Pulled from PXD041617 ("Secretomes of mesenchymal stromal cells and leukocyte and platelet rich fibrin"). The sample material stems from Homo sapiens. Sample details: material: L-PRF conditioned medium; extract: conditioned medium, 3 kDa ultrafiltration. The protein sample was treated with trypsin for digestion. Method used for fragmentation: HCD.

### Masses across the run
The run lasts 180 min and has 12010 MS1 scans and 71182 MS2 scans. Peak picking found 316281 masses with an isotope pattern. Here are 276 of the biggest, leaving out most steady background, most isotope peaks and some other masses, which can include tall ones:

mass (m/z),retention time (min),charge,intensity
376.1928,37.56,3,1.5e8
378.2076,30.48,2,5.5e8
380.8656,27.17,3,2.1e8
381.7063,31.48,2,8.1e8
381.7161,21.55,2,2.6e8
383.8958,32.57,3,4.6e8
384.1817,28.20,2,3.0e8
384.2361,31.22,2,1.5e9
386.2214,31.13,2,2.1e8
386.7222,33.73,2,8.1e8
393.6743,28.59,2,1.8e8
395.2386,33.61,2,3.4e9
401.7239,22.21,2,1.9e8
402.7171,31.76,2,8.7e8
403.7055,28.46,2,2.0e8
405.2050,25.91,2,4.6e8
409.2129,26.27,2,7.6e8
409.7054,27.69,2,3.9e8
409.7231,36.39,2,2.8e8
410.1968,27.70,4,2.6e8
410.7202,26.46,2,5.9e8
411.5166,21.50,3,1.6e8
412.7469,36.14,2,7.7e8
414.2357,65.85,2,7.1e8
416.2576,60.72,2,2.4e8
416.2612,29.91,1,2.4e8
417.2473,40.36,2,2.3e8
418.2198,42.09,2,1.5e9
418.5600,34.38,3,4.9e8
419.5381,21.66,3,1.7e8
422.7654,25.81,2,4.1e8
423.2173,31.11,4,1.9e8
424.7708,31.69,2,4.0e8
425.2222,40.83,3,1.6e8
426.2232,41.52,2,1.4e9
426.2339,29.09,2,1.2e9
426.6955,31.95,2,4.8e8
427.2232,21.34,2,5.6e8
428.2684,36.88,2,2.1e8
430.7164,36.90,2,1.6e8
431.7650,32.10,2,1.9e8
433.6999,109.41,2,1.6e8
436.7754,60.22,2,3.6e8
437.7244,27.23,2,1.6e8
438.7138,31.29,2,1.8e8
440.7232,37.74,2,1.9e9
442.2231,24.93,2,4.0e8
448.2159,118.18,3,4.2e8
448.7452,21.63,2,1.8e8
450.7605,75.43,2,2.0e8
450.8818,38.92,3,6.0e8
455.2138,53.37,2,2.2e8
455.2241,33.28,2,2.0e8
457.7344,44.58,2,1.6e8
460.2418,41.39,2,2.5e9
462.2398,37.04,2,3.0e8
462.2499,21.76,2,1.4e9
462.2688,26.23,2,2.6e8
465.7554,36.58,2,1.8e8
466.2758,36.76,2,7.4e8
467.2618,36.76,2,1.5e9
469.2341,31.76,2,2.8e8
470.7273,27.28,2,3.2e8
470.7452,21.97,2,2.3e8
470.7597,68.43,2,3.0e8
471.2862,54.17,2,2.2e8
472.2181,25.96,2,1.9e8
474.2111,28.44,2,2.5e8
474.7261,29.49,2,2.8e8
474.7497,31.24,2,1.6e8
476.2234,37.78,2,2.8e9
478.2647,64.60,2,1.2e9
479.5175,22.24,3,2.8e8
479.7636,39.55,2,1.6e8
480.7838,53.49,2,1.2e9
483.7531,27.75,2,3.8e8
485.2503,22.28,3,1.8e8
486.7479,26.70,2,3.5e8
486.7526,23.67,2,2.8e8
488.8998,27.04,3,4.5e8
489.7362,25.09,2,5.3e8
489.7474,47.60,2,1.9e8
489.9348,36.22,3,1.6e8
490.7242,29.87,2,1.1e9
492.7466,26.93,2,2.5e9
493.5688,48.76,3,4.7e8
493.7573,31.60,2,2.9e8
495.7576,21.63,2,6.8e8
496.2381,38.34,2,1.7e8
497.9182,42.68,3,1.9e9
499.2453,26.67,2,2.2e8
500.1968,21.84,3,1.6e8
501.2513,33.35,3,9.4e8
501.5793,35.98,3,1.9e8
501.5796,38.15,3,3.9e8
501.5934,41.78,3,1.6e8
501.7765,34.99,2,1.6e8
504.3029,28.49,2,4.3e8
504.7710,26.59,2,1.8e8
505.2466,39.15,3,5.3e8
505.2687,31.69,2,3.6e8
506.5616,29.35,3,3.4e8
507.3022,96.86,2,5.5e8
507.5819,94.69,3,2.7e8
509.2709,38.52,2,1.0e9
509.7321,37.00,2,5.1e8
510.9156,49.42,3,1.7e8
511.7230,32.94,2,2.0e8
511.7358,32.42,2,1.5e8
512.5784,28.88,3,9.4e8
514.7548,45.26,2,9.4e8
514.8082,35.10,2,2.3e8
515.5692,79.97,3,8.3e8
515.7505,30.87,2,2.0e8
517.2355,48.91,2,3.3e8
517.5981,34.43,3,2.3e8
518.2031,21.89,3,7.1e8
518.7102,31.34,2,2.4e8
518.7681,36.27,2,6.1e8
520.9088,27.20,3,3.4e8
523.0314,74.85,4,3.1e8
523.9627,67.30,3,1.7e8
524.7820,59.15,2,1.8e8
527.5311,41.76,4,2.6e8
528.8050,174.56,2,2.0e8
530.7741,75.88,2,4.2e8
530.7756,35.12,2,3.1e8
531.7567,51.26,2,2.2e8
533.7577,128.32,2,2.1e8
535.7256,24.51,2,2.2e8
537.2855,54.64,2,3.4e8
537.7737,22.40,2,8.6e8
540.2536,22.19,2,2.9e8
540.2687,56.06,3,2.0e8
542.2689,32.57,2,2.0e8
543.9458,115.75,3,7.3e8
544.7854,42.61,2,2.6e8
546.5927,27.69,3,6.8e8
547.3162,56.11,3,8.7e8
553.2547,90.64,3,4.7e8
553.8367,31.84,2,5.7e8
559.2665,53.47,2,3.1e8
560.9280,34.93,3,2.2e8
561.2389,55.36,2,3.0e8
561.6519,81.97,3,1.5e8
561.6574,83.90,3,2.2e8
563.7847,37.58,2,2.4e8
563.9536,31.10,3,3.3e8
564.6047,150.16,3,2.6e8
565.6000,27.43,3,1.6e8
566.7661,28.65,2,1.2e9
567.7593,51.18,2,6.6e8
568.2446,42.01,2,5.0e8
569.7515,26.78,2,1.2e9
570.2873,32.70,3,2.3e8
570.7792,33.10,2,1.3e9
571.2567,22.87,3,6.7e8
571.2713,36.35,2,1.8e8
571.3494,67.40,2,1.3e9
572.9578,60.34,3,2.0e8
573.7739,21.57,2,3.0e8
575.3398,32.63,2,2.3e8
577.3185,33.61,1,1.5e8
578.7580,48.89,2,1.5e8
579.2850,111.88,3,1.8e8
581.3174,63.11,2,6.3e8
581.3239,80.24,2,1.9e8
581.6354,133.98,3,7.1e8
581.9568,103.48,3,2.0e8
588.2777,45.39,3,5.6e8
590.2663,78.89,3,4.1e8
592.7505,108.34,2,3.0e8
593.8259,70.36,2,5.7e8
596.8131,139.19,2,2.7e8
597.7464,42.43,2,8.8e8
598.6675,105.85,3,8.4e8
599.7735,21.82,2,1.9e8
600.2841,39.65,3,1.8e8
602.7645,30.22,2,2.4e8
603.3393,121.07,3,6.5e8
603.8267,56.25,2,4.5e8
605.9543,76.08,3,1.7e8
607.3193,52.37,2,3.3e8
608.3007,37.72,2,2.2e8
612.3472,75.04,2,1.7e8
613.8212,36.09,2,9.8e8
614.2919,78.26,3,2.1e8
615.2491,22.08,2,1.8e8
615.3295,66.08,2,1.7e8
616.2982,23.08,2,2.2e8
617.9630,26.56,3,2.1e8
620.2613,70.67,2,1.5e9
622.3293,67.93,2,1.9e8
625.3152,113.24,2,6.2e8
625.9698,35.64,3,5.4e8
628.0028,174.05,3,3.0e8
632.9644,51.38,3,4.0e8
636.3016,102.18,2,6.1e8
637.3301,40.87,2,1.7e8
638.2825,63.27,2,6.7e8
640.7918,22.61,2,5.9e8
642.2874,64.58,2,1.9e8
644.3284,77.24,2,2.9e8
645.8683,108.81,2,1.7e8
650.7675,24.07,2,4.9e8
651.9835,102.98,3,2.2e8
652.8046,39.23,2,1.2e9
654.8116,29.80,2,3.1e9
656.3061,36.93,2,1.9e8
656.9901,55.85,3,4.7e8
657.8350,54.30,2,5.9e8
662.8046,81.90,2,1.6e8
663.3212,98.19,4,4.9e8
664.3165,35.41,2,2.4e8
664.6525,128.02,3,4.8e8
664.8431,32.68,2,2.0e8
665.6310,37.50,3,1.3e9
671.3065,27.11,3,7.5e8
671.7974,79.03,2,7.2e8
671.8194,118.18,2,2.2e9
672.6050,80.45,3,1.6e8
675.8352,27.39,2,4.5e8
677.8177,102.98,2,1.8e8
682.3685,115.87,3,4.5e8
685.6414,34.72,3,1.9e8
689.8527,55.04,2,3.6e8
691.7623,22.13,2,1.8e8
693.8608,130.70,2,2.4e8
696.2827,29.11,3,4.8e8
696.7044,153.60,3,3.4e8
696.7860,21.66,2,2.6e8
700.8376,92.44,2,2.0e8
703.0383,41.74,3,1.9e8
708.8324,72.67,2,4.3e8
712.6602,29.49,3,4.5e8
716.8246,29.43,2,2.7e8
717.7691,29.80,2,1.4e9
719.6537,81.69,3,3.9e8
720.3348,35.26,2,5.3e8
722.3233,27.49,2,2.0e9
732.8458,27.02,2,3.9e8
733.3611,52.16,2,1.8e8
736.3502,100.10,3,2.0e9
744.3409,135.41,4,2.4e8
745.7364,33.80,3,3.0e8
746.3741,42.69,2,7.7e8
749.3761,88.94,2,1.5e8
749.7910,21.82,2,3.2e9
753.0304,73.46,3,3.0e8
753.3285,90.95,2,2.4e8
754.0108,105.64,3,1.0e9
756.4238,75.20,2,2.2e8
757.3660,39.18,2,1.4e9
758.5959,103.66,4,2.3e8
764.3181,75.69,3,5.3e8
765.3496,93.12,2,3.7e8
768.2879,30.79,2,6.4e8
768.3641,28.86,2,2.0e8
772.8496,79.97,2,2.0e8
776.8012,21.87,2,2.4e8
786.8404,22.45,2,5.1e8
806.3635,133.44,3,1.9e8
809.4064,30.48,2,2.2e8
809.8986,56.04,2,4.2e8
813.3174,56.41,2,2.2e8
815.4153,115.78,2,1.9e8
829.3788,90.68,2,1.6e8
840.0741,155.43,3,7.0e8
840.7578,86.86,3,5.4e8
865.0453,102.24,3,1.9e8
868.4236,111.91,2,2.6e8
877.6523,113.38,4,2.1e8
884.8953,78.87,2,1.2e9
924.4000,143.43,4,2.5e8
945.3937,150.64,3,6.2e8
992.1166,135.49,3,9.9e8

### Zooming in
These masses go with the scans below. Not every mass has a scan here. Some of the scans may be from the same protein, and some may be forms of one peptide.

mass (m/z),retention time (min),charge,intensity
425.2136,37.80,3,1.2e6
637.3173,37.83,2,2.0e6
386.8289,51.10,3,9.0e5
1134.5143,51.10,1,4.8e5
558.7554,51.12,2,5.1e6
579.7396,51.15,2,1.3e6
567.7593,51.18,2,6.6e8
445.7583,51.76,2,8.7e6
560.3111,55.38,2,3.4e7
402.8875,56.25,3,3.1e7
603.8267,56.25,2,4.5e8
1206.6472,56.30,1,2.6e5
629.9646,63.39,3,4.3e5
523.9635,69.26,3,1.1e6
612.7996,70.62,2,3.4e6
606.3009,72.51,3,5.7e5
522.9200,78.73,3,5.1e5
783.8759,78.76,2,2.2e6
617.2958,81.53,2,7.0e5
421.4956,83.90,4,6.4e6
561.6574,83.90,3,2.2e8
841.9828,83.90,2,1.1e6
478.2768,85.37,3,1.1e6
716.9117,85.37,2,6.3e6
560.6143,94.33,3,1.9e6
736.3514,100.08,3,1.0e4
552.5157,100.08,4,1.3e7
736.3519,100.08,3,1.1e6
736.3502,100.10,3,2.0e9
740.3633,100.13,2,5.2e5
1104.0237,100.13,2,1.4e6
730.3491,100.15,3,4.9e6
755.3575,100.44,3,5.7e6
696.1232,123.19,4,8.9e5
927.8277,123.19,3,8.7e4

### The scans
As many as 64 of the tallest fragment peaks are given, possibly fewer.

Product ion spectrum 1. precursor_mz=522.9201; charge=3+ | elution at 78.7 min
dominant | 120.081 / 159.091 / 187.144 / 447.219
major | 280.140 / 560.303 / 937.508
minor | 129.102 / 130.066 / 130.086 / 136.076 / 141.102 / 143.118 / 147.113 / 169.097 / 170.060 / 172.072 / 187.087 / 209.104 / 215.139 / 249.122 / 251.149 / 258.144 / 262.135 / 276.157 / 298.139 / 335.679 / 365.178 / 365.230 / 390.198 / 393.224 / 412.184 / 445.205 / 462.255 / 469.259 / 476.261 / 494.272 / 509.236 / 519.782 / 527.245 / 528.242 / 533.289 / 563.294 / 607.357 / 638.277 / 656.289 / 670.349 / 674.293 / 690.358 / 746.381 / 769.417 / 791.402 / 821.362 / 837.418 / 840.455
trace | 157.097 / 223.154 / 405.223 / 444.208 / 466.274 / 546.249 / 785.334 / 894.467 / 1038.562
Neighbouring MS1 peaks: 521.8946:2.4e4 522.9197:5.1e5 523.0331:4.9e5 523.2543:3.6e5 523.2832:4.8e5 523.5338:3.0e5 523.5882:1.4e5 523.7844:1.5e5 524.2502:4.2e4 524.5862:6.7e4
Proposed peptides:
1. SPTGTTEFWLGNEK (99%)
Source protein: Fibrinogen gamma chain (FGG, P02679)
Assignments: y1 (147.113), y2 (276.157), y3 (390.198), y4 (447.219), y5 (560.303), y6 (746.381), b5 (444.208), b7 (674.293), b8 (821.362), y1-H2O (129.102), y1-NH3 (130.086), y2-NH3++ (130.066), y3-NH3++ (187.087), y6-NH3++ (365.178), b6-H2O (527.245), b7-H2O (656.289), a2 (157.097), a3 (258.144), GN internal (172.072), imm(F) (120.081), imm(W) (159.091)

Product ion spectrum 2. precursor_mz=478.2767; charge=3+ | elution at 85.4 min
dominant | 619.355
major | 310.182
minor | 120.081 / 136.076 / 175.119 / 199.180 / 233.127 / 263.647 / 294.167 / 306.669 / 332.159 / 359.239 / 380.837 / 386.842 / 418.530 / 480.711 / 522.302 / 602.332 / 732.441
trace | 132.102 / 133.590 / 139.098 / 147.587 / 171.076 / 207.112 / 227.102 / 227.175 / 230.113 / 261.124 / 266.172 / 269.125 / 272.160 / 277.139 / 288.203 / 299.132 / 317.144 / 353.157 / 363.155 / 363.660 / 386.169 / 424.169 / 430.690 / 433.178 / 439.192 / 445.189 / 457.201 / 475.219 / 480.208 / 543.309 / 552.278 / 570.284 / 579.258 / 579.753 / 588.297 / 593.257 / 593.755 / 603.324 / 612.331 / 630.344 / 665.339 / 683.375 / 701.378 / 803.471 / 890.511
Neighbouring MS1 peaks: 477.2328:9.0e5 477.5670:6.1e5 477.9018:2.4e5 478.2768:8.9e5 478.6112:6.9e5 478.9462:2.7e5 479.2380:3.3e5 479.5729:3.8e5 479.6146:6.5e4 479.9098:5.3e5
Proposed peptides:
1. LISTQSAIPYALR (99%)
Source protein: Fibrinogen gamma chain (FGG, P02679)
Assignments: y1 (175.119), y2 (288.203), y3 (359.239), y4 (522.302), y5 (619.355), y5++ (310.182), y6 (732.441), y7 (803.471), y8 (890.511), b2 (227.175), b5 (543.309), b6 (630.344), b7 (701.378), y5-NH3 (602.332), b6-H2O (612.331), b7-H2O (683.375), a2 (199.180), TQ internal (230.113), PY-CO internal (233.127), PY internal (261.124), SAI internal (272.160), STQ-H2O internal (299.132), STQ internal (317.144), PYA internal (332.159), imm(Y) (136.076)

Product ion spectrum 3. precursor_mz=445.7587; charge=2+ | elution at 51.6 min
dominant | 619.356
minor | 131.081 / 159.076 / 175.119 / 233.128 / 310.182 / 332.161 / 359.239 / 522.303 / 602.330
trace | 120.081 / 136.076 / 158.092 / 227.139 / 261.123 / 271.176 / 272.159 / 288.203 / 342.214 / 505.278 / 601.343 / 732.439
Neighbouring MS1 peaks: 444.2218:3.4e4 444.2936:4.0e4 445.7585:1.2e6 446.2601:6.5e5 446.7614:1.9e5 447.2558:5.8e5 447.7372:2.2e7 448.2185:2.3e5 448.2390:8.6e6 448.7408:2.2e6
Against scan 2, the neutral mass is about 542.31 Da lighter. Shared peaks include scan 2's y1, y2, y3, y4, y5, y5++ and y6. Shifted by that mass: scan 2's b7 to 159.076 (b2 here).
Proposed peptides:
1. SAIPYALR (99%)
Source protein: Fibrinogen gamma chain (FGG, P02679)
Assignments: y1 (175.119), y2 (288.203), y3 (359.239), y4 (522.303), y5 (619.356), y5++ (310.182), y6 (732.439), b2 (159.076), b3 (272.159), y1-NH3 (158.092), y2-NH3 (271.176), y3-NH3 (342.214), y4-NH3 (505.278), y5-NH3 (602.330), a2 (131.081), PY-CO internal (233.128), PY internal (261.123), PYA internal (332.161), imm(Y) (136.076)

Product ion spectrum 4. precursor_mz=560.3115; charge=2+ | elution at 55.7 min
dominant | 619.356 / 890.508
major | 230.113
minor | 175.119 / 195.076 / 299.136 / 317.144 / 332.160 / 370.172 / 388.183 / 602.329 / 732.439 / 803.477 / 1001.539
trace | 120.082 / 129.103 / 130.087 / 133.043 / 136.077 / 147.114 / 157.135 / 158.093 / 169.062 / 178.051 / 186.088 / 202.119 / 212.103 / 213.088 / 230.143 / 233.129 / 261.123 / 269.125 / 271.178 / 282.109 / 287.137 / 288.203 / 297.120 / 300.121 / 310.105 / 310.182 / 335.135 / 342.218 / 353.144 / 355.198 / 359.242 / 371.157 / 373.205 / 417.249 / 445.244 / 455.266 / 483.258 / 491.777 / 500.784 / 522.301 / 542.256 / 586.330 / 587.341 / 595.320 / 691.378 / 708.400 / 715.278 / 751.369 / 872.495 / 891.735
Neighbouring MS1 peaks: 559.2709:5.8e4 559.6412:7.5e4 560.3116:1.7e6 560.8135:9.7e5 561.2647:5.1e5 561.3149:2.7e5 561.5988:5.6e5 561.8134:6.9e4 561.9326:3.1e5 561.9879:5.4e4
Relative to scan 3, the neutral mass is about 229.11 Da heavier. Shared peaks include scan 3's y1, y2, y3, y4, y5, y5++ and y6. Moved by the same mass: scan 3's b2 to 388.183 (b4 here).
Proposed peptides:
1. TQSAIPYALR (99%)
Source protein: Fibrinogen gamma chain (FGG, P02679)
Assignments: y1 (175.119), y2 (288.203), y3 (359.242), y4 (522.301), y5 (619.356), y5++ (310.182), y6 (732.439), y7 (803.477), y8 (890.508), b2 (230.113), b3 (317.144), b4 (388.183), y1-NH3 (158.093), y2-NH3 (271.178), y5-NH3 (602.329), y8-H2O (872.495), y9-NH3 (1001.539), y9-H2O++ (500.784), b2-H2O (212.103), b2-NH3 (213.088), b3-H2O (299.136), b3-NH3 (300.121), b4-H2O (370.172), b4-NH3 (371.157), b5-H2O (483.258), a2 (202.119), PY-CO internal (233.129), PY internal (261.123), QSA-H2O internal (269.125), QSA internal (287.137), PYA internal (332.160), AIPY internal (445.244), imm(Y) (136.077)

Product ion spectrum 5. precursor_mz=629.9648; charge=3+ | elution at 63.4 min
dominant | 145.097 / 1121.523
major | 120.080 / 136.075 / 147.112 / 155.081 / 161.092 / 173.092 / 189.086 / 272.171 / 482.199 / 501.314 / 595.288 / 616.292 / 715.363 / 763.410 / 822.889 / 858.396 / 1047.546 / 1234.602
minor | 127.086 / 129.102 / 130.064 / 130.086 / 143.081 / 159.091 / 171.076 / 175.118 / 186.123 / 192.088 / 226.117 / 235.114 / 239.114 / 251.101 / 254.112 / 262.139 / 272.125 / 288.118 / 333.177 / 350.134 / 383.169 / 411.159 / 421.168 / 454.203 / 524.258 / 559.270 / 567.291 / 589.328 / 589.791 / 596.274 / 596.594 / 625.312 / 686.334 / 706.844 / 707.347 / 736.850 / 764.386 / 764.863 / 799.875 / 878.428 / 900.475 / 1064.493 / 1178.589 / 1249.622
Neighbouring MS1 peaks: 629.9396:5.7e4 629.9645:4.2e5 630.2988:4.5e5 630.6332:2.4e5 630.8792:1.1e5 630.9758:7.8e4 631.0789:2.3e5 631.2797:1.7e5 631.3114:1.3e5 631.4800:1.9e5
Proposed peptides:
1. TSTADYAMFK(+57.02)VGPEADK (90%)
Source protein: Fibrinogen gamma chain (FGG, P02679)
Assignments: y1 (147.112), y2 (262.139), y3 (333.177), y5 (559.270), y6 (616.292), y7 (715.363), y8 (900.475), y9 (1047.546), y10 (1178.589), y10++ (589.791), y11 (1249.622), y11++ (625.312), y12++ (706.844), y14++ (799.875), b2 (189.086), y1-H2O (129.102), y1-NH3 (130.086), b2-H2O (171.076), b3-H2O (272.125), a2 (161.092), TAD internal (288.118), ADY internal (350.134), ADYA internal (421.168), imm(F) (120.080), imm(Y) (136.075)

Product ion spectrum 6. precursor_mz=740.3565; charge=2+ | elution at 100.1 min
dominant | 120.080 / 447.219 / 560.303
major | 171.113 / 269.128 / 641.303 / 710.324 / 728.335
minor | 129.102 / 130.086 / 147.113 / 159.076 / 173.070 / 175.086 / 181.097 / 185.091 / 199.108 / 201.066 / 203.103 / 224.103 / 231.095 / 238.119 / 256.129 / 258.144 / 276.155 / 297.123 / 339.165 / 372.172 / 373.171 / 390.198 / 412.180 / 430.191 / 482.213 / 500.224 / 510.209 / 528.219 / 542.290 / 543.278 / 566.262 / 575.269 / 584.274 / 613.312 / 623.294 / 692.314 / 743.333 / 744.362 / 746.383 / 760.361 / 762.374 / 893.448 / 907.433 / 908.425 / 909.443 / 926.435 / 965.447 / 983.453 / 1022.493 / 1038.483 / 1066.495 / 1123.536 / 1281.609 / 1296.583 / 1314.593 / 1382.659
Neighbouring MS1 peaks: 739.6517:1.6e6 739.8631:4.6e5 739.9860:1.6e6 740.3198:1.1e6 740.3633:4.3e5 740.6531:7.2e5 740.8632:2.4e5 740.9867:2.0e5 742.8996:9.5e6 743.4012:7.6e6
Against scan 1, this peptide measures about 87.04 Da lighter. The peaks in common include that scan's y1, y2, y3, y4, y5 and y6.
Proposed peptides:
1. PTGTTEFWLGNEK (99%)
Source protein: Fibrinogen gamma chain (FGG, P02679)
Assignments: y1 (147.113), y2 (276.155), y3 (390.198), y4 (447.219), y5 (560.303), y6 (746.383), y7 (893.448), y8 (1022.493), y9 (1123.536), y11 (1281.609), y11++ (641.303), y12 (1382.659), b2 (199.108), b3 (256.129), y1-H2O (129.102), y1-NH3 (130.086), y2-H2O (258.144), y3-NH3 (373.171), y4-NH3 (430.191), y5-H2O (542.290), y5-NH3 (543.278), b2-H2O (181.097), b3-H2O (238.119), b4-H2O (339.165), a2 (171.113), TG internal (159.076), TT-H2O internal (185.091), TT internal (203.103), TE internal (231.095), imm(F) (120.080)

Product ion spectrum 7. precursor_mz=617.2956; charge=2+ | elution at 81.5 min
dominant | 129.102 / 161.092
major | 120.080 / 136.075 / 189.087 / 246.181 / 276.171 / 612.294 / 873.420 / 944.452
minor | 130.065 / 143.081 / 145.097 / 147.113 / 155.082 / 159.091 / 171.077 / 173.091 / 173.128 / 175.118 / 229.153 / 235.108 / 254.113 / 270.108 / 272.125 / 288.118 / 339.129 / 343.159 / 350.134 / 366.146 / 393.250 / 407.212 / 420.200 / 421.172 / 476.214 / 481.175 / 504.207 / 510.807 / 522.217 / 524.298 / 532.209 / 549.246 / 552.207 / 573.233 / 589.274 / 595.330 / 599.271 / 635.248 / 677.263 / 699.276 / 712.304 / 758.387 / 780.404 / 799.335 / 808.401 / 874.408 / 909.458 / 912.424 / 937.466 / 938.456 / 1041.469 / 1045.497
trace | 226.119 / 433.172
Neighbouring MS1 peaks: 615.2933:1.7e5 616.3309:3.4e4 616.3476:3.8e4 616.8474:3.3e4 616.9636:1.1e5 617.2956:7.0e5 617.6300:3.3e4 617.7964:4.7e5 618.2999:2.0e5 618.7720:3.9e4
Against scan 5, the neutral mass is about 654.30 Da lighter. The peaks in common include that scan's b2. Shifted by that mass: scan 5's y8 to 246.181 (y2 here), y9 to 393.250 (y3 here), y10 to 524.298 (y4 here), y11 to 595.330 (y5 here).
Proposed peptides:
1. TSTADYAMFKV (99%)
Source protein: Fibrinogen gamma chain (FGG, P02679)
Assignments: y2 (246.181), y3 (393.250), y4 (524.298), y5 (595.330), y6 (758.387), y7 (873.420), y8 (944.452), y9 (1045.497), b2 (189.087), y2-NH3 (229.153), b2-H2O (171.077), b3-H2O (272.125), b4-H2O (343.159), a2 (161.092), TA-CO internal (145.097), TA-H2O internal (155.082), TA internal (173.091), YA internal (235.108), TAD-H2O internal (270.108), FK internal (276.171), TAD internal (288.118), ADY internal (350.134), YAM internal (366.146), MFK internal (407.212), ADYA internal (421.172), DYAM internal (481.175), imm(F) (120.080), imm(Y) (136.075)

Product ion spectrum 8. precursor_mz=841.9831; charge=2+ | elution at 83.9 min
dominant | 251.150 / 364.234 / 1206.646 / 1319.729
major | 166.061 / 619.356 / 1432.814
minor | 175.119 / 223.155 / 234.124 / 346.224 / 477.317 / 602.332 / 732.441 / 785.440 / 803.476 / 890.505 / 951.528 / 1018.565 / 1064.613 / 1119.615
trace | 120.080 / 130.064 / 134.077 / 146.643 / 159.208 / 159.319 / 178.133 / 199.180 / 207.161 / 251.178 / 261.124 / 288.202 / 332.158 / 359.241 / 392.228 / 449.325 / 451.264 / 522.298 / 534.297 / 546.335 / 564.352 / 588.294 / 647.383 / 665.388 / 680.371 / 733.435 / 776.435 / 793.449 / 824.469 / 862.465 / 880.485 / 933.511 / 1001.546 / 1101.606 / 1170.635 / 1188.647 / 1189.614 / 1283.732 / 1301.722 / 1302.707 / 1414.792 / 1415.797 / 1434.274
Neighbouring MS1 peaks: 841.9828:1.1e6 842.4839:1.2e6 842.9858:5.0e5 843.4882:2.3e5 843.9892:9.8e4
Compared with scan 2, this peptide measures about 250.14 Da heavier. Shared peaks include scan 2's y1, y2, y3, y4, y5, y6, y7 and y8. Moved by the same mass: scan 2's b2 to 477.317 (b4 here), b5 to 793.449 (b7 here), b6 to 880.485 (b8 here), b7 to 951.528 (b9 here).
Proposed peptides:
1. IHLISTQSAIPYALR (99%)
Source protein: Fibrinogen gamma chain (FGG, P02679)
Assignments: y1 (175.119), y2 (288.202), y3 (359.241), y4 (522.298), y5 (619.356), y6 (732.441), y7 (803.476), y8 (890.505), y9 (1018.565), y10 (1119.615), y11 (1206.646), y12 (1319.729), y13 (1432.814), y14++ (785.440), b2 (251.150), b3 (364.234), b4 (477.317), b5 (564.352), b7 (793.449), b8 (880.485), b9 (951.528), b10 (1064.613), y5-NH3 (602.332), y9-NH3 (1001.546), y10-H2O (1101.606), y11-NH3 (1189.614), y12-H2O (1301.722), y12-NH3 (1302.707), y13-H2O (1414.792), y13-NH3 (1415.797), b3-H2O (346.224), b5-H2O (546.335), b6-H2O (647.383), b7-NH3 (776.435), b9-H2O (933.511), a2 (223.155), a4 (449.325), PY internal (261.124), PYA internal (332.158), HLIS internal (451.264)

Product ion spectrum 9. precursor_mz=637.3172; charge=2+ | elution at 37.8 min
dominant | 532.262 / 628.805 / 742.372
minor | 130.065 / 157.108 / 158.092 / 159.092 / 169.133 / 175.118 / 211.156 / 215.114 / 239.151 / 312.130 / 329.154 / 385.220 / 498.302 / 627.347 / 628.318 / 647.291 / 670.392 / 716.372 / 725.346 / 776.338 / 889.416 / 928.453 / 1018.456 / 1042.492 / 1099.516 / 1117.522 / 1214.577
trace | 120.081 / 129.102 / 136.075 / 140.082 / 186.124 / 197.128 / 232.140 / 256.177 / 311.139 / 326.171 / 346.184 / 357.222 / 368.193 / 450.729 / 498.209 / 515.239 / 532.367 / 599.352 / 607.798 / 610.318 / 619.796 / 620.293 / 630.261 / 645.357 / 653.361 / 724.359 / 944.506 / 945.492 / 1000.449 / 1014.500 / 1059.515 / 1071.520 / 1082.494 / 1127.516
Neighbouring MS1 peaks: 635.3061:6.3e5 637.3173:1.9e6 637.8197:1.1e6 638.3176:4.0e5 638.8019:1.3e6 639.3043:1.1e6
Proposed peptides:
1. RVELEDWNGR (99%)
Source protein: Fibrinogen gamma chain (FGG, P02679)
Assignments: y1 (175.118), y2 (232.140), y3 (346.184), y4 (532.262), y5 (647.291), y6 (776.338), y7 (889.416), y8 (1018.456), y9 (1117.522), b2 (256.177), b3 (385.220), b4 (498.302), b5 (627.347), b6 (742.372), b7 (928.453), b8 (1042.492), b9 (1099.516), y1-H2O (157.108), y1-NH3 (158.092), y2-NH3 (215.114), y3-NH3 (329.154), y4-NH3 (515.239), y5-NH3 (630.261), y8-H2O (1000.449), b2-NH3 (239.151), b3-NH3 (368.193), b5-NH3 (610.318), b6-H2O (724.359), b6-NH3 (725.346), b9-NH3 (1082.494), a3 (357.222), a5 (599.352), a8 (1014.500), a9 (1071.520), precursor-H2O++ (628.318), precursor-NH3++ (628.805), imm(W) (159.092)

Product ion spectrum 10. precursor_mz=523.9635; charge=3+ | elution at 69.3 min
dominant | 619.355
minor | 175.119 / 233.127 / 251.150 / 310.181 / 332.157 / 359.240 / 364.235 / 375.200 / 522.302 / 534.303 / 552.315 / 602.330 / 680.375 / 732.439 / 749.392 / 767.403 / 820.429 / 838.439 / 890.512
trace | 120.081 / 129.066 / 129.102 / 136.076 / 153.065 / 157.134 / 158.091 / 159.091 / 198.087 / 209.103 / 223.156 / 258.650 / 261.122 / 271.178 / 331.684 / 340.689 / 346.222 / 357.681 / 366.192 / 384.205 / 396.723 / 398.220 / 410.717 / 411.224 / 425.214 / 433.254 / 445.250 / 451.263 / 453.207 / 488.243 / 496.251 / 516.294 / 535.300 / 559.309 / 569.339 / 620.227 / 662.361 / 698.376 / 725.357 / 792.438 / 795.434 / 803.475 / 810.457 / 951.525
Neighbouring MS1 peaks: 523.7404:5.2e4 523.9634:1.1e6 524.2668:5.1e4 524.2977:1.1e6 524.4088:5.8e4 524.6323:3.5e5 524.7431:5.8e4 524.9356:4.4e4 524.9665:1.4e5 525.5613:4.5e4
Against scan 8, this peptide measures about 113.08 Da lighter. Shared peaks include scan 8's y1, y3, y4, y5, y6, y7 and y8. Shifted by that mass: that scan's b3 to 251.150 (b2 here), b4 to 364.235 (b3 here), b5 to 451.263 (b4 here), b7 to 680.375 (b6 here), b8 to 767.403 (b7 here).
Proposed peptides:
1. HLISTQSAIPYALR (99%)
Source protein: Fibrinogen gamma chain (FGG, P02679)
Assignments: y1 (175.119), y3 (359.240), y4 (522.302), y5 (619.355), y5++ (310.181), y6 (732.439), y7 (803.475), y8 (890.512), b2 (251.150), b3 (364.235), b4 (451.263), b5 (552.315), b6 (680.375), b6++ (340.689), b7 (767.403), b7++ (384.205), b8 (838.439), b9 (951.525), b13++ (698.376), y1-NH3 (158.091), y2-NH3 (271.178), y5-NH3 (602.330), b3-H2O (346.222), b4-H2O (433.254), b5-H2O (534.303), b6-H2O (662.361), b6-H2O++ (331.684), b7-H2O (749.392), b7-H2O++ (375.200), b8-H2O (820.429), b8-H2O++ (410.717), a2 (223.156), PY-CO internal (233.127), PY internal (261.122), PYA internal (332.157), imm(Y) (136.076)

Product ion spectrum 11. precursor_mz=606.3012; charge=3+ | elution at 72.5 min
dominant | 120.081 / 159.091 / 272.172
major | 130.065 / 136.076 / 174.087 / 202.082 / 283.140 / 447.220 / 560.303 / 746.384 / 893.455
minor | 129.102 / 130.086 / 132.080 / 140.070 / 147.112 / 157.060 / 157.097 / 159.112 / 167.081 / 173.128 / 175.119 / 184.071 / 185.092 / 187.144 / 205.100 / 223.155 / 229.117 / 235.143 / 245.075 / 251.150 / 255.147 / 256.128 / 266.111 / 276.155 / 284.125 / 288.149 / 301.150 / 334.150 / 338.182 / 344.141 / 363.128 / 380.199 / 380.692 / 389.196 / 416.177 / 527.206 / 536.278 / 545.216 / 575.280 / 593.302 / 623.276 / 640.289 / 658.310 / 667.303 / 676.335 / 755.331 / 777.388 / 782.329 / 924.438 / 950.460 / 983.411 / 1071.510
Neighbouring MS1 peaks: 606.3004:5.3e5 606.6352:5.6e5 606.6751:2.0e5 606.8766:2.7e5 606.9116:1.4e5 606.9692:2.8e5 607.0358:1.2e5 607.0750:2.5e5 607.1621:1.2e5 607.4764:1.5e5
Compared with scan 1, the neutral mass is about 250.14 Da heavier. Shared peaks include scan 1's y1, y2, y4, y5 and y6. Shifted by that mass: scan 1's b7 to 924.438 (b9 here), b8 to 1071.510 (b10 here).
Proposed peptides:
1. HLSPTGTTEFWLGNEK (99%)
Source protein: Fibrinogen gamma chain (FGG, P02679)
Assignments: y1 (147.112), y2 (276.155), y4 (447.220), y5 (560.303), y6 (746.384), y7 (893.455), b2 (251.150), b3 (338.182), b5 (536.278), b6 (593.302), b9 (924.438), b10 (1071.510), y1-H2O (129.102), y1-NH3 (130.086), b6-H2O++ (288.149), b7-H2O (676.335), b8-H2O (777.388), b8-H2O++ (389.196), a2 (223.155), SP-CO internal (157.097), SP-H2O internal (167.081), SP internal (185.092), PTG internal (256.128), imm(F) (120.081), imm(W) (159.091)

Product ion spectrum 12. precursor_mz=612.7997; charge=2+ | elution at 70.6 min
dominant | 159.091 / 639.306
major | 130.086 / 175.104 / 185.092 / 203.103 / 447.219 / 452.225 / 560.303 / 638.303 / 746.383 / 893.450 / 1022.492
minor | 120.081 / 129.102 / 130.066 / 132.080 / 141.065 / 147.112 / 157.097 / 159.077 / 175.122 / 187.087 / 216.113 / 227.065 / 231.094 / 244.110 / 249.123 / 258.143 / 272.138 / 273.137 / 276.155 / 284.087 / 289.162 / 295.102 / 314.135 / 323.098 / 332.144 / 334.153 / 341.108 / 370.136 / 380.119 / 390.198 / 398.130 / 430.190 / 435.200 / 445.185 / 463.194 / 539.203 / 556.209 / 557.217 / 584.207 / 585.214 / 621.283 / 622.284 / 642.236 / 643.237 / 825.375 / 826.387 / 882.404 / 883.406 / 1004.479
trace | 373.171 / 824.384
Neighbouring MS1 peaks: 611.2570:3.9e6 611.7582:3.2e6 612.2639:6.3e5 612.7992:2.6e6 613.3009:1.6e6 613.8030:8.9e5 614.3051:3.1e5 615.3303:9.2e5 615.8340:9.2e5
Compared with scan 6, this peptide measures about 255.11 Da lighter. Shared peaks include scan 6's y1, y2, y3, y4, y5, y6, y7 and y8.
Proposed peptides:
1. TTEFWLGNEK (99%)
Source protein: Fibrinogen gamma chain (FGG, P02679)
Assignments: y1 (147.112), y2 (276.155), y3 (390.198), y4 (447.219), y5 (560.303), y6 (746.383), y7 (893.450), y8 (1022.492), b2 (203.103), b3 (332.144), y1-H2O (129.102), y1-NH3 (130.086), y2-H2O (258.143), y3-NH3 (373.171), y4-NH3 (430.190), y8-H2O (1004.479), b2-H2O (185.092), b3-H2O (314.135), FW internal (334.153), EFW-H2O internal (445.185), EFW internal (463.194), imm(F) (120.081), imm(W) (159.091)

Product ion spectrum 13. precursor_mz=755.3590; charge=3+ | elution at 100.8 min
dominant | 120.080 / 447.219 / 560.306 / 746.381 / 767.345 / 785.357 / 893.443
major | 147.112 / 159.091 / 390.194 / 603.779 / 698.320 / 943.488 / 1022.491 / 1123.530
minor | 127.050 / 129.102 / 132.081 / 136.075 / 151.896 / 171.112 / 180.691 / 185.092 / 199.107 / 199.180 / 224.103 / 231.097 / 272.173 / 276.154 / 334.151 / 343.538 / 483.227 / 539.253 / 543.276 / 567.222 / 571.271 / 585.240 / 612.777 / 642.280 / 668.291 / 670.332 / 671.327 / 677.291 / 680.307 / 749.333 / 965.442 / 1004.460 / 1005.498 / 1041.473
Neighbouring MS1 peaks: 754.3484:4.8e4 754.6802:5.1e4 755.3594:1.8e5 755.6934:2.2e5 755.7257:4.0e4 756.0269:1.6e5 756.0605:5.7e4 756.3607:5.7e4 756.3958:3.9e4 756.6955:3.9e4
Proposed peptides:
1. EGFGH(+57.02)LSPTGTTEFWLGNEK (40%)
2. (+57.02)-EGFGHLSPTGTTEFWLGNEK (20%)
3. E(+57.02)GFGHLSPTGTTEFWLGNEK (10%)
4. other (30%)
The peaks do not settle the modification site.
Source protein: Fibrinogen gamma chain (FGG, P02679), if the peptide is right
Assignments (best match): y1 (147.112), y2 (276.154), y3 (390.194), y4 (447.219), y5 (560.306), y6 (746.381), y7 (893.443), y8 (1022.491), y9 (1123.530), b5 (585.240), b6 (698.320), b7 (785.357), b11++ (571.271), y1-H2O (129.102), y5-NH3 (543.276), b5-H2O (567.222), b6-H2O (680.307), b7-H2O (767.345), b9-H2O (965.442), b9-H2O++ (483.227), b12-H2O++ (612.777), a6 (670.332), LG internal (171.112), SP internal (185.092), PT internal (199.107), TE internal (231.097), FW internal (334.151), imm(F) (120.080), imm(W) (159.091)

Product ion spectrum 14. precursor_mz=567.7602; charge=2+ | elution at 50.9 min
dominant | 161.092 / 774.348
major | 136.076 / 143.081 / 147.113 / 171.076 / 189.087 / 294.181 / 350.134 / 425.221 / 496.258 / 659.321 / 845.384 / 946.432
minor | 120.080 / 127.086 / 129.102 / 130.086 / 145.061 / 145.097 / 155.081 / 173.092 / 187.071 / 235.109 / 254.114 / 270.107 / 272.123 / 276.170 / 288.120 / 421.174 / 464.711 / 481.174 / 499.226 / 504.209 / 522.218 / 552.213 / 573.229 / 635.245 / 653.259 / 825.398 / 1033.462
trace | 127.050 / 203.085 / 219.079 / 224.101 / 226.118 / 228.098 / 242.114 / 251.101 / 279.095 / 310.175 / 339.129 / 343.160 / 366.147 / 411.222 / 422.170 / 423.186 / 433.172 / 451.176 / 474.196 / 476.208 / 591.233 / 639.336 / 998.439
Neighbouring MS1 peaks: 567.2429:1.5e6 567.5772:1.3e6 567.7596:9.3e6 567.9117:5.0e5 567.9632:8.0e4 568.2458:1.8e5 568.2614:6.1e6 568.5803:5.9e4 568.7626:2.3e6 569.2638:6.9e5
Relative to scan 7, this peptide measures about 99.07 Da lighter. Recurring here: scan 7's b2. Moved by the same mass: that scan's y2 to 147.113 (y1 here), y3 to 294.181 (y2 here), y4 to 425.221 (y3 here), y5 to 496.258 (y4 here), y6 to 659.321 (y5 here).
Proposed peptides:
1. TSTADYAMFK (99%)
Source protein: Fibrinogen gamma chain (FGG, P02679)
Assignments: y1 (147.113), y2 (294.181), y3 (425.221), y4 (496.258), y5 (659.321), y6 (774.348), y7 (845.384), y8 (946.432), y9 (1033.462), b2 (189.087), y1-H2O (129.102), y1-NH3 (130.086), y2-H2O (276.170), y8-H2O++ (464.711), b2-H2O (171.076), b3-H2O (272.123), b4-H2O (343.160), a2 (161.092), TA-CO internal (145.097), TA-H2O internal (155.081), TA internal (173.092), AD internal (187.071), AM internal (203.085), YA internal (235.109), DY-CO internal (251.101), TAD-H2O internal (270.107), DY internal (279.095), TAD internal (288.120), ADY internal (350.134), YAM internal (366.147), ADYA internal (421.174), DYAM internal (481.174), imm(F) (120.080), imm(Y) (136.076)

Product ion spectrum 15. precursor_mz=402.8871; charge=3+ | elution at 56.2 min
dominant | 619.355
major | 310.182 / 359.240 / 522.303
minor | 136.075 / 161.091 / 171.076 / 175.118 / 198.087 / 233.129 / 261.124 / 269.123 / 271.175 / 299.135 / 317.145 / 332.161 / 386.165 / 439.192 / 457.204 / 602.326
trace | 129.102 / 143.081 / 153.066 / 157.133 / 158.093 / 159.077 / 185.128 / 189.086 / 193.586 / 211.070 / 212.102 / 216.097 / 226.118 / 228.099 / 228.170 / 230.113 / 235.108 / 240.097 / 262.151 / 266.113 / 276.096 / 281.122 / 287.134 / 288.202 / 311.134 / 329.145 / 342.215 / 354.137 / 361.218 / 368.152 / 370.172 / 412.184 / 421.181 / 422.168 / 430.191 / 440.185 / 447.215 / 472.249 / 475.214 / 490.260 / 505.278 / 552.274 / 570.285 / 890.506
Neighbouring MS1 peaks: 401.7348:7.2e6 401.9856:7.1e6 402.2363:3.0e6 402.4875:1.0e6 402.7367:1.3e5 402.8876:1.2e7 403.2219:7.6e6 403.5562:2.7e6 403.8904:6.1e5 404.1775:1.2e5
Relative to scan 4, this peptide measures about 87.03 Da heavier. Shared peaks include scan 4's y1, y2, y3, y4, y5, y5++ and y8. Shifted by that mass: scan 4's b2 to 317.145 (b3 here), b4 to 475.214 (b5 here).
Proposed peptides:
1. STQSAIPYALR (99%)
Source protein: Fibrinogen gamma chain (FGG, P02679)
Assignments: y1 (175.118), y2 (288.202), y3 (359.240), y4 (522.303), y5 (619.355), y5++ (310.182), y8 (890.506), b2 (189.086), b3 (317.145), b5 (475.214), y1-NH3 (158.093), y2-NH3 (271.175), y3-NH3 (342.215), y4-NH3 (505.278), y5-NH3 (602.326), b2-H2O (171.076), b3-H2O (299.135), b4-H2O (386.165), b5-H2O (457.204), b6-H2O (570.285), a2 (161.091), AI-CO internal (157.133), SA internal (159.077), AI internal (185.128), QS-H2O internal (198.087), TQ-H2O internal (212.102), QS internal (216.097), TQ internal (230.113), PY-CO internal (233.129), YA internal (235.108), PY internal (261.124), QSA-H2O internal (269.123), QSA internal (287.134), PYA internal (332.161), imm(Y) (136.075)

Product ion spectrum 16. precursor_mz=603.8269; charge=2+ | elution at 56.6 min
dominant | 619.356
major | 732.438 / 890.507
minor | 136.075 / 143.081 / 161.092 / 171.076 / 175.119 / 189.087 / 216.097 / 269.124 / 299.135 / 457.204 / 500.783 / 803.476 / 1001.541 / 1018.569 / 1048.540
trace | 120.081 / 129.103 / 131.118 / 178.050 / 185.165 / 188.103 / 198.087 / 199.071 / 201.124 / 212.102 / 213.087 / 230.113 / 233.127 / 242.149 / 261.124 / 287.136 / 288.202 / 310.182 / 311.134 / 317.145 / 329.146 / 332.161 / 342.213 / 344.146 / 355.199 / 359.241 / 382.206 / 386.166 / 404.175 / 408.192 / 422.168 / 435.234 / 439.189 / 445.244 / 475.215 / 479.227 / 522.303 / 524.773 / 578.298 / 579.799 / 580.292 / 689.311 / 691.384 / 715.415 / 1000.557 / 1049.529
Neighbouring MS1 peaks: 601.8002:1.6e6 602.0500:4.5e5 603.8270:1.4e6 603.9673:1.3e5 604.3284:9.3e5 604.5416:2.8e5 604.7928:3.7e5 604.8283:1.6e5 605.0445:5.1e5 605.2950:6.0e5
Same neutral mass as scan 15, at another charge and at about the same time. The peaks in common include that scan's b5, y1, y2, y3, y4, y5, y5++ and y8.
Proposed peptides:
1. STQSAIPYALR (99%)
Source protein: Fibrinogen gamma chain (FGG, P02679)
Assignments: y1 (175.119), y2 (288.202), y3 (359.241), y4 (522.303), y5 (619.356), y5++ (310.182), y6 (732.438), y7 (803.476), y8 (890.507), y9 (1018.569), b2 (189.087), b3 (317.145), b4 (404.175), b5 (475.215), y3-NH3 (342.213), y6-NH3 (715.415), y9-H2O (1000.557), y9-NH3 (1001.541), y9-H2O++ (500.783), b2-H2O (171.076), b3-H2O (299.135), b4-H2O (386.166), b5-H2O (457.204), a2 (161.092), QS-CO internal (188.103), QS-H2O internal (198.087), TQ-H2O internal (212.102), QS internal (216.097), TQ internal (230.113), PY-CO internal (233.127), PY internal (261.124), QSA-H2O internal (269.124), QSA internal (287.136), PYA internal (332.161), AIPY internal (445.244), imm(Y) (136.075)

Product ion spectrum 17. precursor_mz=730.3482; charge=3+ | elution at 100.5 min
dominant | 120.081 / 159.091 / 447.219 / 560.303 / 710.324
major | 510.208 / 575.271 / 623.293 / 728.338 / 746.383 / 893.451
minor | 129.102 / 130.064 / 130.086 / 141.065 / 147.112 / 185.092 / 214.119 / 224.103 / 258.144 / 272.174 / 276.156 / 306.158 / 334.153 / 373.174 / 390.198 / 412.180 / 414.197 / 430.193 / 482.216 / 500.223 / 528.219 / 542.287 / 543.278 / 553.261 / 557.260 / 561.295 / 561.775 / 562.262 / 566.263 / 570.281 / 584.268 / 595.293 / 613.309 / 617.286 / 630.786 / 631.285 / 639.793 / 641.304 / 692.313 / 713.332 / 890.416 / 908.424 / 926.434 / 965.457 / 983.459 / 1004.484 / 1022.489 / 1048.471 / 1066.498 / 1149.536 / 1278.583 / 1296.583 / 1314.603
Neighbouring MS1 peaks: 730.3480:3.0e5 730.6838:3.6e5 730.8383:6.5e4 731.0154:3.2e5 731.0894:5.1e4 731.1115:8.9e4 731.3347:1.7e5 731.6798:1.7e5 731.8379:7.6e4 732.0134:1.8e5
Proposed peptides: unidentified

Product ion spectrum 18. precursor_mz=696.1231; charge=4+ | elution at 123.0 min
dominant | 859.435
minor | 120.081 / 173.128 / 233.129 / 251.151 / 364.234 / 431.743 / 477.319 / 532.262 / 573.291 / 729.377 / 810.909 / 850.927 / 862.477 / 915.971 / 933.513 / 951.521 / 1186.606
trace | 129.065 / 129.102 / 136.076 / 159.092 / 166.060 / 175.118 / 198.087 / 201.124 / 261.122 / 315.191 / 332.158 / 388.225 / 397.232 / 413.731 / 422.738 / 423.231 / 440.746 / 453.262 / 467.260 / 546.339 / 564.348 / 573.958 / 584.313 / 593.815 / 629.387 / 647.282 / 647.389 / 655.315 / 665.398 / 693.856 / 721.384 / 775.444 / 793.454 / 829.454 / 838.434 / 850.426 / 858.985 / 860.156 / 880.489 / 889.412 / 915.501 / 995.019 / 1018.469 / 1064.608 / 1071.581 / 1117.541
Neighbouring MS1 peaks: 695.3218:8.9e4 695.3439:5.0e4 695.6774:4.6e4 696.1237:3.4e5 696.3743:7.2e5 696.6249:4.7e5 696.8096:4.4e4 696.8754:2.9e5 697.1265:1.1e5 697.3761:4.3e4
Against scan 8, this peptide measures about 1098.51 Da heavier. Shared peaks include that scan's b3, b4, b5, b7, b8, b9, b10 and y1.
Proposed peptides:
1. IHLISTQSAIPYALRVELEDWNGR (99%)
Source protein: Fibrinogen gamma chain (FGG, P02679)
Assignments: y1 (175.118), y4 (532.262), y5 (647.282), y7 (889.412), y8 (1018.469), y9 (1117.541), y11++ (693.856), y12++ (729.377), y13++ (810.909), y14++ (859.435), y14+++ (573.291), y15++ (915.971), y17++ (995.019), b2 (251.151), b3 (364.234), b4 (477.319), b5 (564.348), b6 (665.398), b7 (793.454), b7++ (397.232), b8 (880.489), b8++ (440.746), b9 (951.521), b10 (1064.608), y14-H2O++ (850.426), y14-NH3++ (850.927), b5-H2O (546.339), b6-H2O (647.389), b7-H2O (775.444), b7-H2O++ (388.225), b8-H2O (862.477), b8-H2O++ (431.743), b9-H2O (933.513), b9-H2O++ (467.260), IS-CO internal (173.128), IS internal (201.124), PY-CO internal (233.129), PY internal (261.122), PYA internal (332.158), imm(Y) (136.076), imm(W) (159.092)

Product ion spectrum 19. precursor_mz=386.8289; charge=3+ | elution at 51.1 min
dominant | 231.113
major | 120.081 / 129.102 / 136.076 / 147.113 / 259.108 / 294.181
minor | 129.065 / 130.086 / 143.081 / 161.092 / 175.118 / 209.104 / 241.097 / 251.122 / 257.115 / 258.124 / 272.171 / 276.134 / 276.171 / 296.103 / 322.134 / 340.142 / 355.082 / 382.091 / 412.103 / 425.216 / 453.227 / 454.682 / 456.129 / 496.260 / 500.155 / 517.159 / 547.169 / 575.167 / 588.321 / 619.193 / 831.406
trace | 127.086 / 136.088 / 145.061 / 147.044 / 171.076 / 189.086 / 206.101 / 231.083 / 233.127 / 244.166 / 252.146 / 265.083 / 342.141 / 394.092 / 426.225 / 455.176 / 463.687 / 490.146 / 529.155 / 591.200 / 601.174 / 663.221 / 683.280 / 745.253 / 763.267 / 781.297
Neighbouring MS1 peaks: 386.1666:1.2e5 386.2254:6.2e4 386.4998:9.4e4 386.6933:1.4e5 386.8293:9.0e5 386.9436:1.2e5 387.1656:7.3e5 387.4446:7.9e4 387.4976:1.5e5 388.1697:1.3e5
Relative to scan 14, this peptide measures about 23.96 Da heavier. Shared peaks include that scan's b2, y1, y2, y3 and y4.
Proposed peptides:
1. TSTADYAMFK with an aluminium ion in place of three protons (+23.958 Da) (unlocalised) (90%)
Source protein: Fibrinogen gamma chain (FGG, P02679)
Assignments: y1 (147.113), y2 (294.181), y3 (425.216), y4 (496.260), b2 (189.086), b5 (500.155), b6 (663.221), y1-H2O (129.102), y1-NH3 (130.086), y2-H2O (276.171), b2-H2O (171.076), a2 (161.092), imm(F) (120.081), imm(Y) (136.076)

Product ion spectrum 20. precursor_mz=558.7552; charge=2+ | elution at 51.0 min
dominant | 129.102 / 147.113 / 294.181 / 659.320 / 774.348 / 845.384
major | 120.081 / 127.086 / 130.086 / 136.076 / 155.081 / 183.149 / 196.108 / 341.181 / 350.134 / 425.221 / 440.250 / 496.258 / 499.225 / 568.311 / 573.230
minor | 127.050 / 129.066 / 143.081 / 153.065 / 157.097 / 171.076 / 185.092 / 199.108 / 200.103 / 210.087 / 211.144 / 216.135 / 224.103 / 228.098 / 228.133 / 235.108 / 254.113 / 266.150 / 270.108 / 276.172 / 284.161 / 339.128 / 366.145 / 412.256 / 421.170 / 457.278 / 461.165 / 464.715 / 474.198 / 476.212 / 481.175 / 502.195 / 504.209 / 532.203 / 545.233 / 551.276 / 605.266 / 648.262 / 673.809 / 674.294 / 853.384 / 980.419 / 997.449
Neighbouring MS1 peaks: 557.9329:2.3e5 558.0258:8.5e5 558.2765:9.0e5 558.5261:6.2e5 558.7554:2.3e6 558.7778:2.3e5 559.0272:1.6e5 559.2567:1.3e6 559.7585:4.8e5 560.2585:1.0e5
Proposed peptides:
1. TS(-18.01)TADYAMFK (35%)
2. T(-18.01)STADYAMFK (30%)
3. TST(-18.01)ADYAMFK (25%)
The peaks do not settle the modification site.
Source protein: Fibrinogen gamma chain (FGG, P02679)
Assignments (best match): y1 (147.113), y2 (294.181), y3 (425.221), y4 (496.258), y5 (659.320), y6 (774.348), y7 (845.384), b2 (171.076), y1-H2O (129.102), y1-NH3 (130.086), y2-H2O (276.172), y8-H2O++ (464.715), y9-H2O (997.449), y9-H2O++ (499.225), b2-H2O (153.065), b3-H2O (254.113), a2 (143.081), YA internal (235.108), ADY internal (350.134), YAM internal (366.145), ADYA internal (421.170), DYAM internal (481.175), imm(F) (120.081), imm(Y) (136.076)

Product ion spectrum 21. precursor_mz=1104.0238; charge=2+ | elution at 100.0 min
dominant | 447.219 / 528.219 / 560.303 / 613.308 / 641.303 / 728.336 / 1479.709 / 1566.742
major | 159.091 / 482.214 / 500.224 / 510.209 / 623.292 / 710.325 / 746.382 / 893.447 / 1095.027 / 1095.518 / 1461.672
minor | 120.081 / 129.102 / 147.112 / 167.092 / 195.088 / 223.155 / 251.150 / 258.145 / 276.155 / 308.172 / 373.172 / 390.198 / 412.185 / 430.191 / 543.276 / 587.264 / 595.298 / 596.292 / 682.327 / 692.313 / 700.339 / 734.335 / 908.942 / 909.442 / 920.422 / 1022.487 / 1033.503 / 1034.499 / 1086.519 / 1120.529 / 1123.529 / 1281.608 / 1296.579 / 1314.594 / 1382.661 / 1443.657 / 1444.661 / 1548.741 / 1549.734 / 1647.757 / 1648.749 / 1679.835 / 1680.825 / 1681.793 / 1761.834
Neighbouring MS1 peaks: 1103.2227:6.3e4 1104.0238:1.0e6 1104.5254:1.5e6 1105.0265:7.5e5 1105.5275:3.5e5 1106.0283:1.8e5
Against scan 11, this peptide measures about 390.15 Da heavier. Shared peaks include scan 11's y1, y2, y4, y5, y6 and y7. Moved by the same mass: that scan's b2 to 641.303 (b6 here), b3 to 728.336 (b7 here), b9 to 1314.594 (b13 here), b10 to 1461.672 (b14 here).
Proposed peptides:
1. EGFGHLSPTGTTEFWLGNEK (99%)
Source protein: Fibrinogen gamma chain (FGG, P02679)
Assignments: y1 (147.112), y2 (276.155), y3 (390.198), y4 (447.219), y5 (560.303), y6 (746.382), y7 (893.447), y8 (1022.487), y11 (1281.608), y12 (1382.661), y13 (1479.709), y14 (1566.742), y15 (1679.835), y16++ (908.942), b5 (528.219), b6 (641.303), b7 (728.336), b13 (1314.594), b14 (1461.672), y1-H2O (129.102), y2-H2O (258.145), y3-NH3 (373.172), y4-NH3 (430.191), y5-NH3 (543.276), y14-H2O (1548.741), b5-H2O (510.209), b6-H2O (623.292), b7-H2O (710.325), b13-H2O (1296.579), b14-H2O (1443.657), a5 (500.224), a6 (613.308), a7 (700.339), precursor-NH3++ (1095.518), GH-CO internal (167.092), GH internal (195.088), HL-CO internal (223.155), HL internal (251.150), GHL internal (308.172), PTGTTE internal (587.264), imm(F) (120.081), imm(W) (159.091), y16++ 13C (909.442), b14-H2O 13C (1444.661), y14-H2O 13C (1549.734), y15 13C (1680.825)

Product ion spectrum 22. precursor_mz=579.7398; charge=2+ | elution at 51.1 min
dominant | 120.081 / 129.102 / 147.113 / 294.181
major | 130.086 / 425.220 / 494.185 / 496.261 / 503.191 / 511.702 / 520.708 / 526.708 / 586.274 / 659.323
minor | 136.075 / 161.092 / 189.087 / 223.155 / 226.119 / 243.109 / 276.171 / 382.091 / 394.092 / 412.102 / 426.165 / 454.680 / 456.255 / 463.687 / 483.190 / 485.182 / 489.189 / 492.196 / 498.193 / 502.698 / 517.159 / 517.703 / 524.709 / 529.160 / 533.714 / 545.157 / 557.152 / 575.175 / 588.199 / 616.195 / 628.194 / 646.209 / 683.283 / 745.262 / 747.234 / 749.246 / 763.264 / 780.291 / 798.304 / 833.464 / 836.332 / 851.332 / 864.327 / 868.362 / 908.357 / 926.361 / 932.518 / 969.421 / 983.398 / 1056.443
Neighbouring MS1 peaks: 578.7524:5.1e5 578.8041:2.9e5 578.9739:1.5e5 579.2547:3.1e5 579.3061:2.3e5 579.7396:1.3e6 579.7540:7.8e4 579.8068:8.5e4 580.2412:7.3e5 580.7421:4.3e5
Same neutral mass as scan 19, at another charge and at about the same time. The peaks in common include scan 19's b2, y1, y2, y3 and y4.
Proposed peptides:
1. TSTADYAMFK + an aluminium ion in place of three protons (+23.958 Da) (site open) (90%)
Source protein: Fibrinogen gamma chain (FGG, P02679)
Assignments: y1 (147.113), y2 (294.181), y3 (425.220), y4 (496.261), y5 (659.323), y6 (798.304), b2 (189.087), y1-H2O (129.102), y1-NH3 (130.086), y2-H2O (276.171), y6-H2O (780.291), y7-H2O (851.332), y7-H2O++ (426.165), y9-NH3++ (520.708), a2 (161.092), imm(F) (120.081), imm(Y) (136.075)

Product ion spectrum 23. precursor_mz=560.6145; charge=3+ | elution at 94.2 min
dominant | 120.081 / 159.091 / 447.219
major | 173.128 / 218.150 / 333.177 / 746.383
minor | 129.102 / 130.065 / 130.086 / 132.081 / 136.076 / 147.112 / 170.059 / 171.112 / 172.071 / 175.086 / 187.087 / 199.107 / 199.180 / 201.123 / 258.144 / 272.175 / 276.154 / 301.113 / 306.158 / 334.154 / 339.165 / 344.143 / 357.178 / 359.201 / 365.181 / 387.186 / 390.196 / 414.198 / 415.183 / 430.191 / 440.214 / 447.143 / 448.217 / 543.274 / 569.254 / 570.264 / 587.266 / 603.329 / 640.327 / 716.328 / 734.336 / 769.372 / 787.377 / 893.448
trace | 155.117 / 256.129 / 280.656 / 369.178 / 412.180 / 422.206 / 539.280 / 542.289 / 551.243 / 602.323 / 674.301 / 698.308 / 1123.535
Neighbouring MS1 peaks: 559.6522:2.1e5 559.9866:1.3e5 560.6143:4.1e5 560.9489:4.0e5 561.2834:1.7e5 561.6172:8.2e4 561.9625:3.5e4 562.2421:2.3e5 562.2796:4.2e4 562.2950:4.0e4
Compared with scan 1, the neutral mass is about 113.08 Da heavier. The peaks in common include scan 1's y1, y2, y3, y4 and y6. Moved by the same mass: that scan's b7 to 787.377 (b8 here).
Proposed peptides:
1. LSPTGTTEFWLGNEK (99%)
Source protein: Fibrinogen gamma chain (FGG, P02679)
Assignments: y1 (147.112), y2 (276.154), y3 (390.196), y4 (447.219), y5++ (280.656), y6 (746.383), y7 (893.448), y9 (1123.535), b2 (201.123), b8 (787.377), y1-H2O (129.102), y1-NH3 (130.086), y2-H2O (258.144), y3-NH3++ (187.087), y4-NH3 (430.191), y5-H2O (542.289), y5-NH3 (543.274), y6-NH3++ (365.181), b6-H2O (539.280), b7-H2O (640.327), b8-H2O (769.372), a2 (173.128), LG internal (171.112), GN internal (172.071), PT internal (199.107), PTG internal (256.129), GNE internal (301.113), FW-CO internal (306.158), FW internal (334.154), PTGT internal (357.178), LGNE internal (414.198), PTGTTE internal (587.266), imm(F) (120.081), imm(W) (159.091)

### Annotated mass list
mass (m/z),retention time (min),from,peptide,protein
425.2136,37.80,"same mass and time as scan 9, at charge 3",RVELEDWNGR,FGG
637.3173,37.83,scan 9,RVELEDWNGR,FGG
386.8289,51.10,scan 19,"TSTADYAMFK and an aluminium ion in place of three protons (+23.958 Da), position not fixed by the fragments",FGG
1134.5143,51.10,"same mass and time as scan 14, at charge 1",TSTADYAMFK,FGG
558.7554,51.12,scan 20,TS(-18.01)TADYAMFK (site uncertain),FGG
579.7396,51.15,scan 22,TSTADYAMFK + an aluminium ion in place of three protons (+23.958 Da) (site open),FGG
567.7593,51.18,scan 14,TSTADYAMFK,FGG
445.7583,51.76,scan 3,SAIPYALR,FGG
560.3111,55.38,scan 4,TQSAIPYALR,FGG
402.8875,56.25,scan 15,STQSAIPYALR,FGG
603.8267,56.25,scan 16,STQSAIPYALR,FGG
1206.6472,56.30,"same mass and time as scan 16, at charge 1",STQSAIPYALR,FGG
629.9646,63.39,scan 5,TSTADYAMFK(+57.02)VGPEADK,FGG
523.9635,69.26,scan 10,HLISTQSAIPYALR,FGG
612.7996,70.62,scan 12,TTEFWLGNEK,FGG
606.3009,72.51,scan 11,HLSPTGTTEFWLGNEK,FGG
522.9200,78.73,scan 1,SPTGTTEFWLGNEK,FGG
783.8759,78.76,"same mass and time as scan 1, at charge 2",SPTGTTEFWLGNEK,FGG
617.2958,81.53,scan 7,TSTADYAMFKV,FGG
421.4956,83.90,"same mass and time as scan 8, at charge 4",IHLISTQSAIPYALR,FGG
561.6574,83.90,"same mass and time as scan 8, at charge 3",IHLISTQSAIPYALR,FGG
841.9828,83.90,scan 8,IHLISTQSAIPYALR,FGG
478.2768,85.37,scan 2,LISTQSAIPYALR,FGG
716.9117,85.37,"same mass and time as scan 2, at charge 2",LISTQSAIPYALR,FGG
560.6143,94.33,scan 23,LSPTGTTEFWLGNEK,FGG
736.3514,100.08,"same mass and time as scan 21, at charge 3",EGFGHLSPTGTTEFWLGNEK,FGG
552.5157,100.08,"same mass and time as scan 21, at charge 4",EGFGHLSPTGTTEFWLGNEK,FGG
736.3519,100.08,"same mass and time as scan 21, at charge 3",EGFGHLSPTGTTEFWLGNEK,FGG
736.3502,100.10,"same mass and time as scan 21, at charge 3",EGFGHLSPTGTTEFWLGNEK,FGG
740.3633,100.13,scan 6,PTGTTEFWLGNEK,FGG
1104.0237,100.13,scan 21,EGFGHLSPTGTTEFWLGNEK,FGG
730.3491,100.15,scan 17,no label,-
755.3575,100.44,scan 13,EGFGH(+57.02)LSPTGTTEFWLGNEK (only a guess),"FGG, if the peptide is right"
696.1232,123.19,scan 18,IHLISTQSAIPYALRVELEDWNGR,FGG
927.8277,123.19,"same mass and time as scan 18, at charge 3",IHLISTQSAIPYALRVELEDWNGR,FGG

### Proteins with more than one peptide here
- Scans 1, 2, 3, 4, 5, 6, 7, 8, 9, 10, 11, 12, 14, 15, 16, 18, 19, 20, 21, 22 and 23: 17 peptides of Fibrinogen gamma chain (FGG, P02679). These scans cover residues 239-299 of its 453 residues. Scan 13 may belong here too.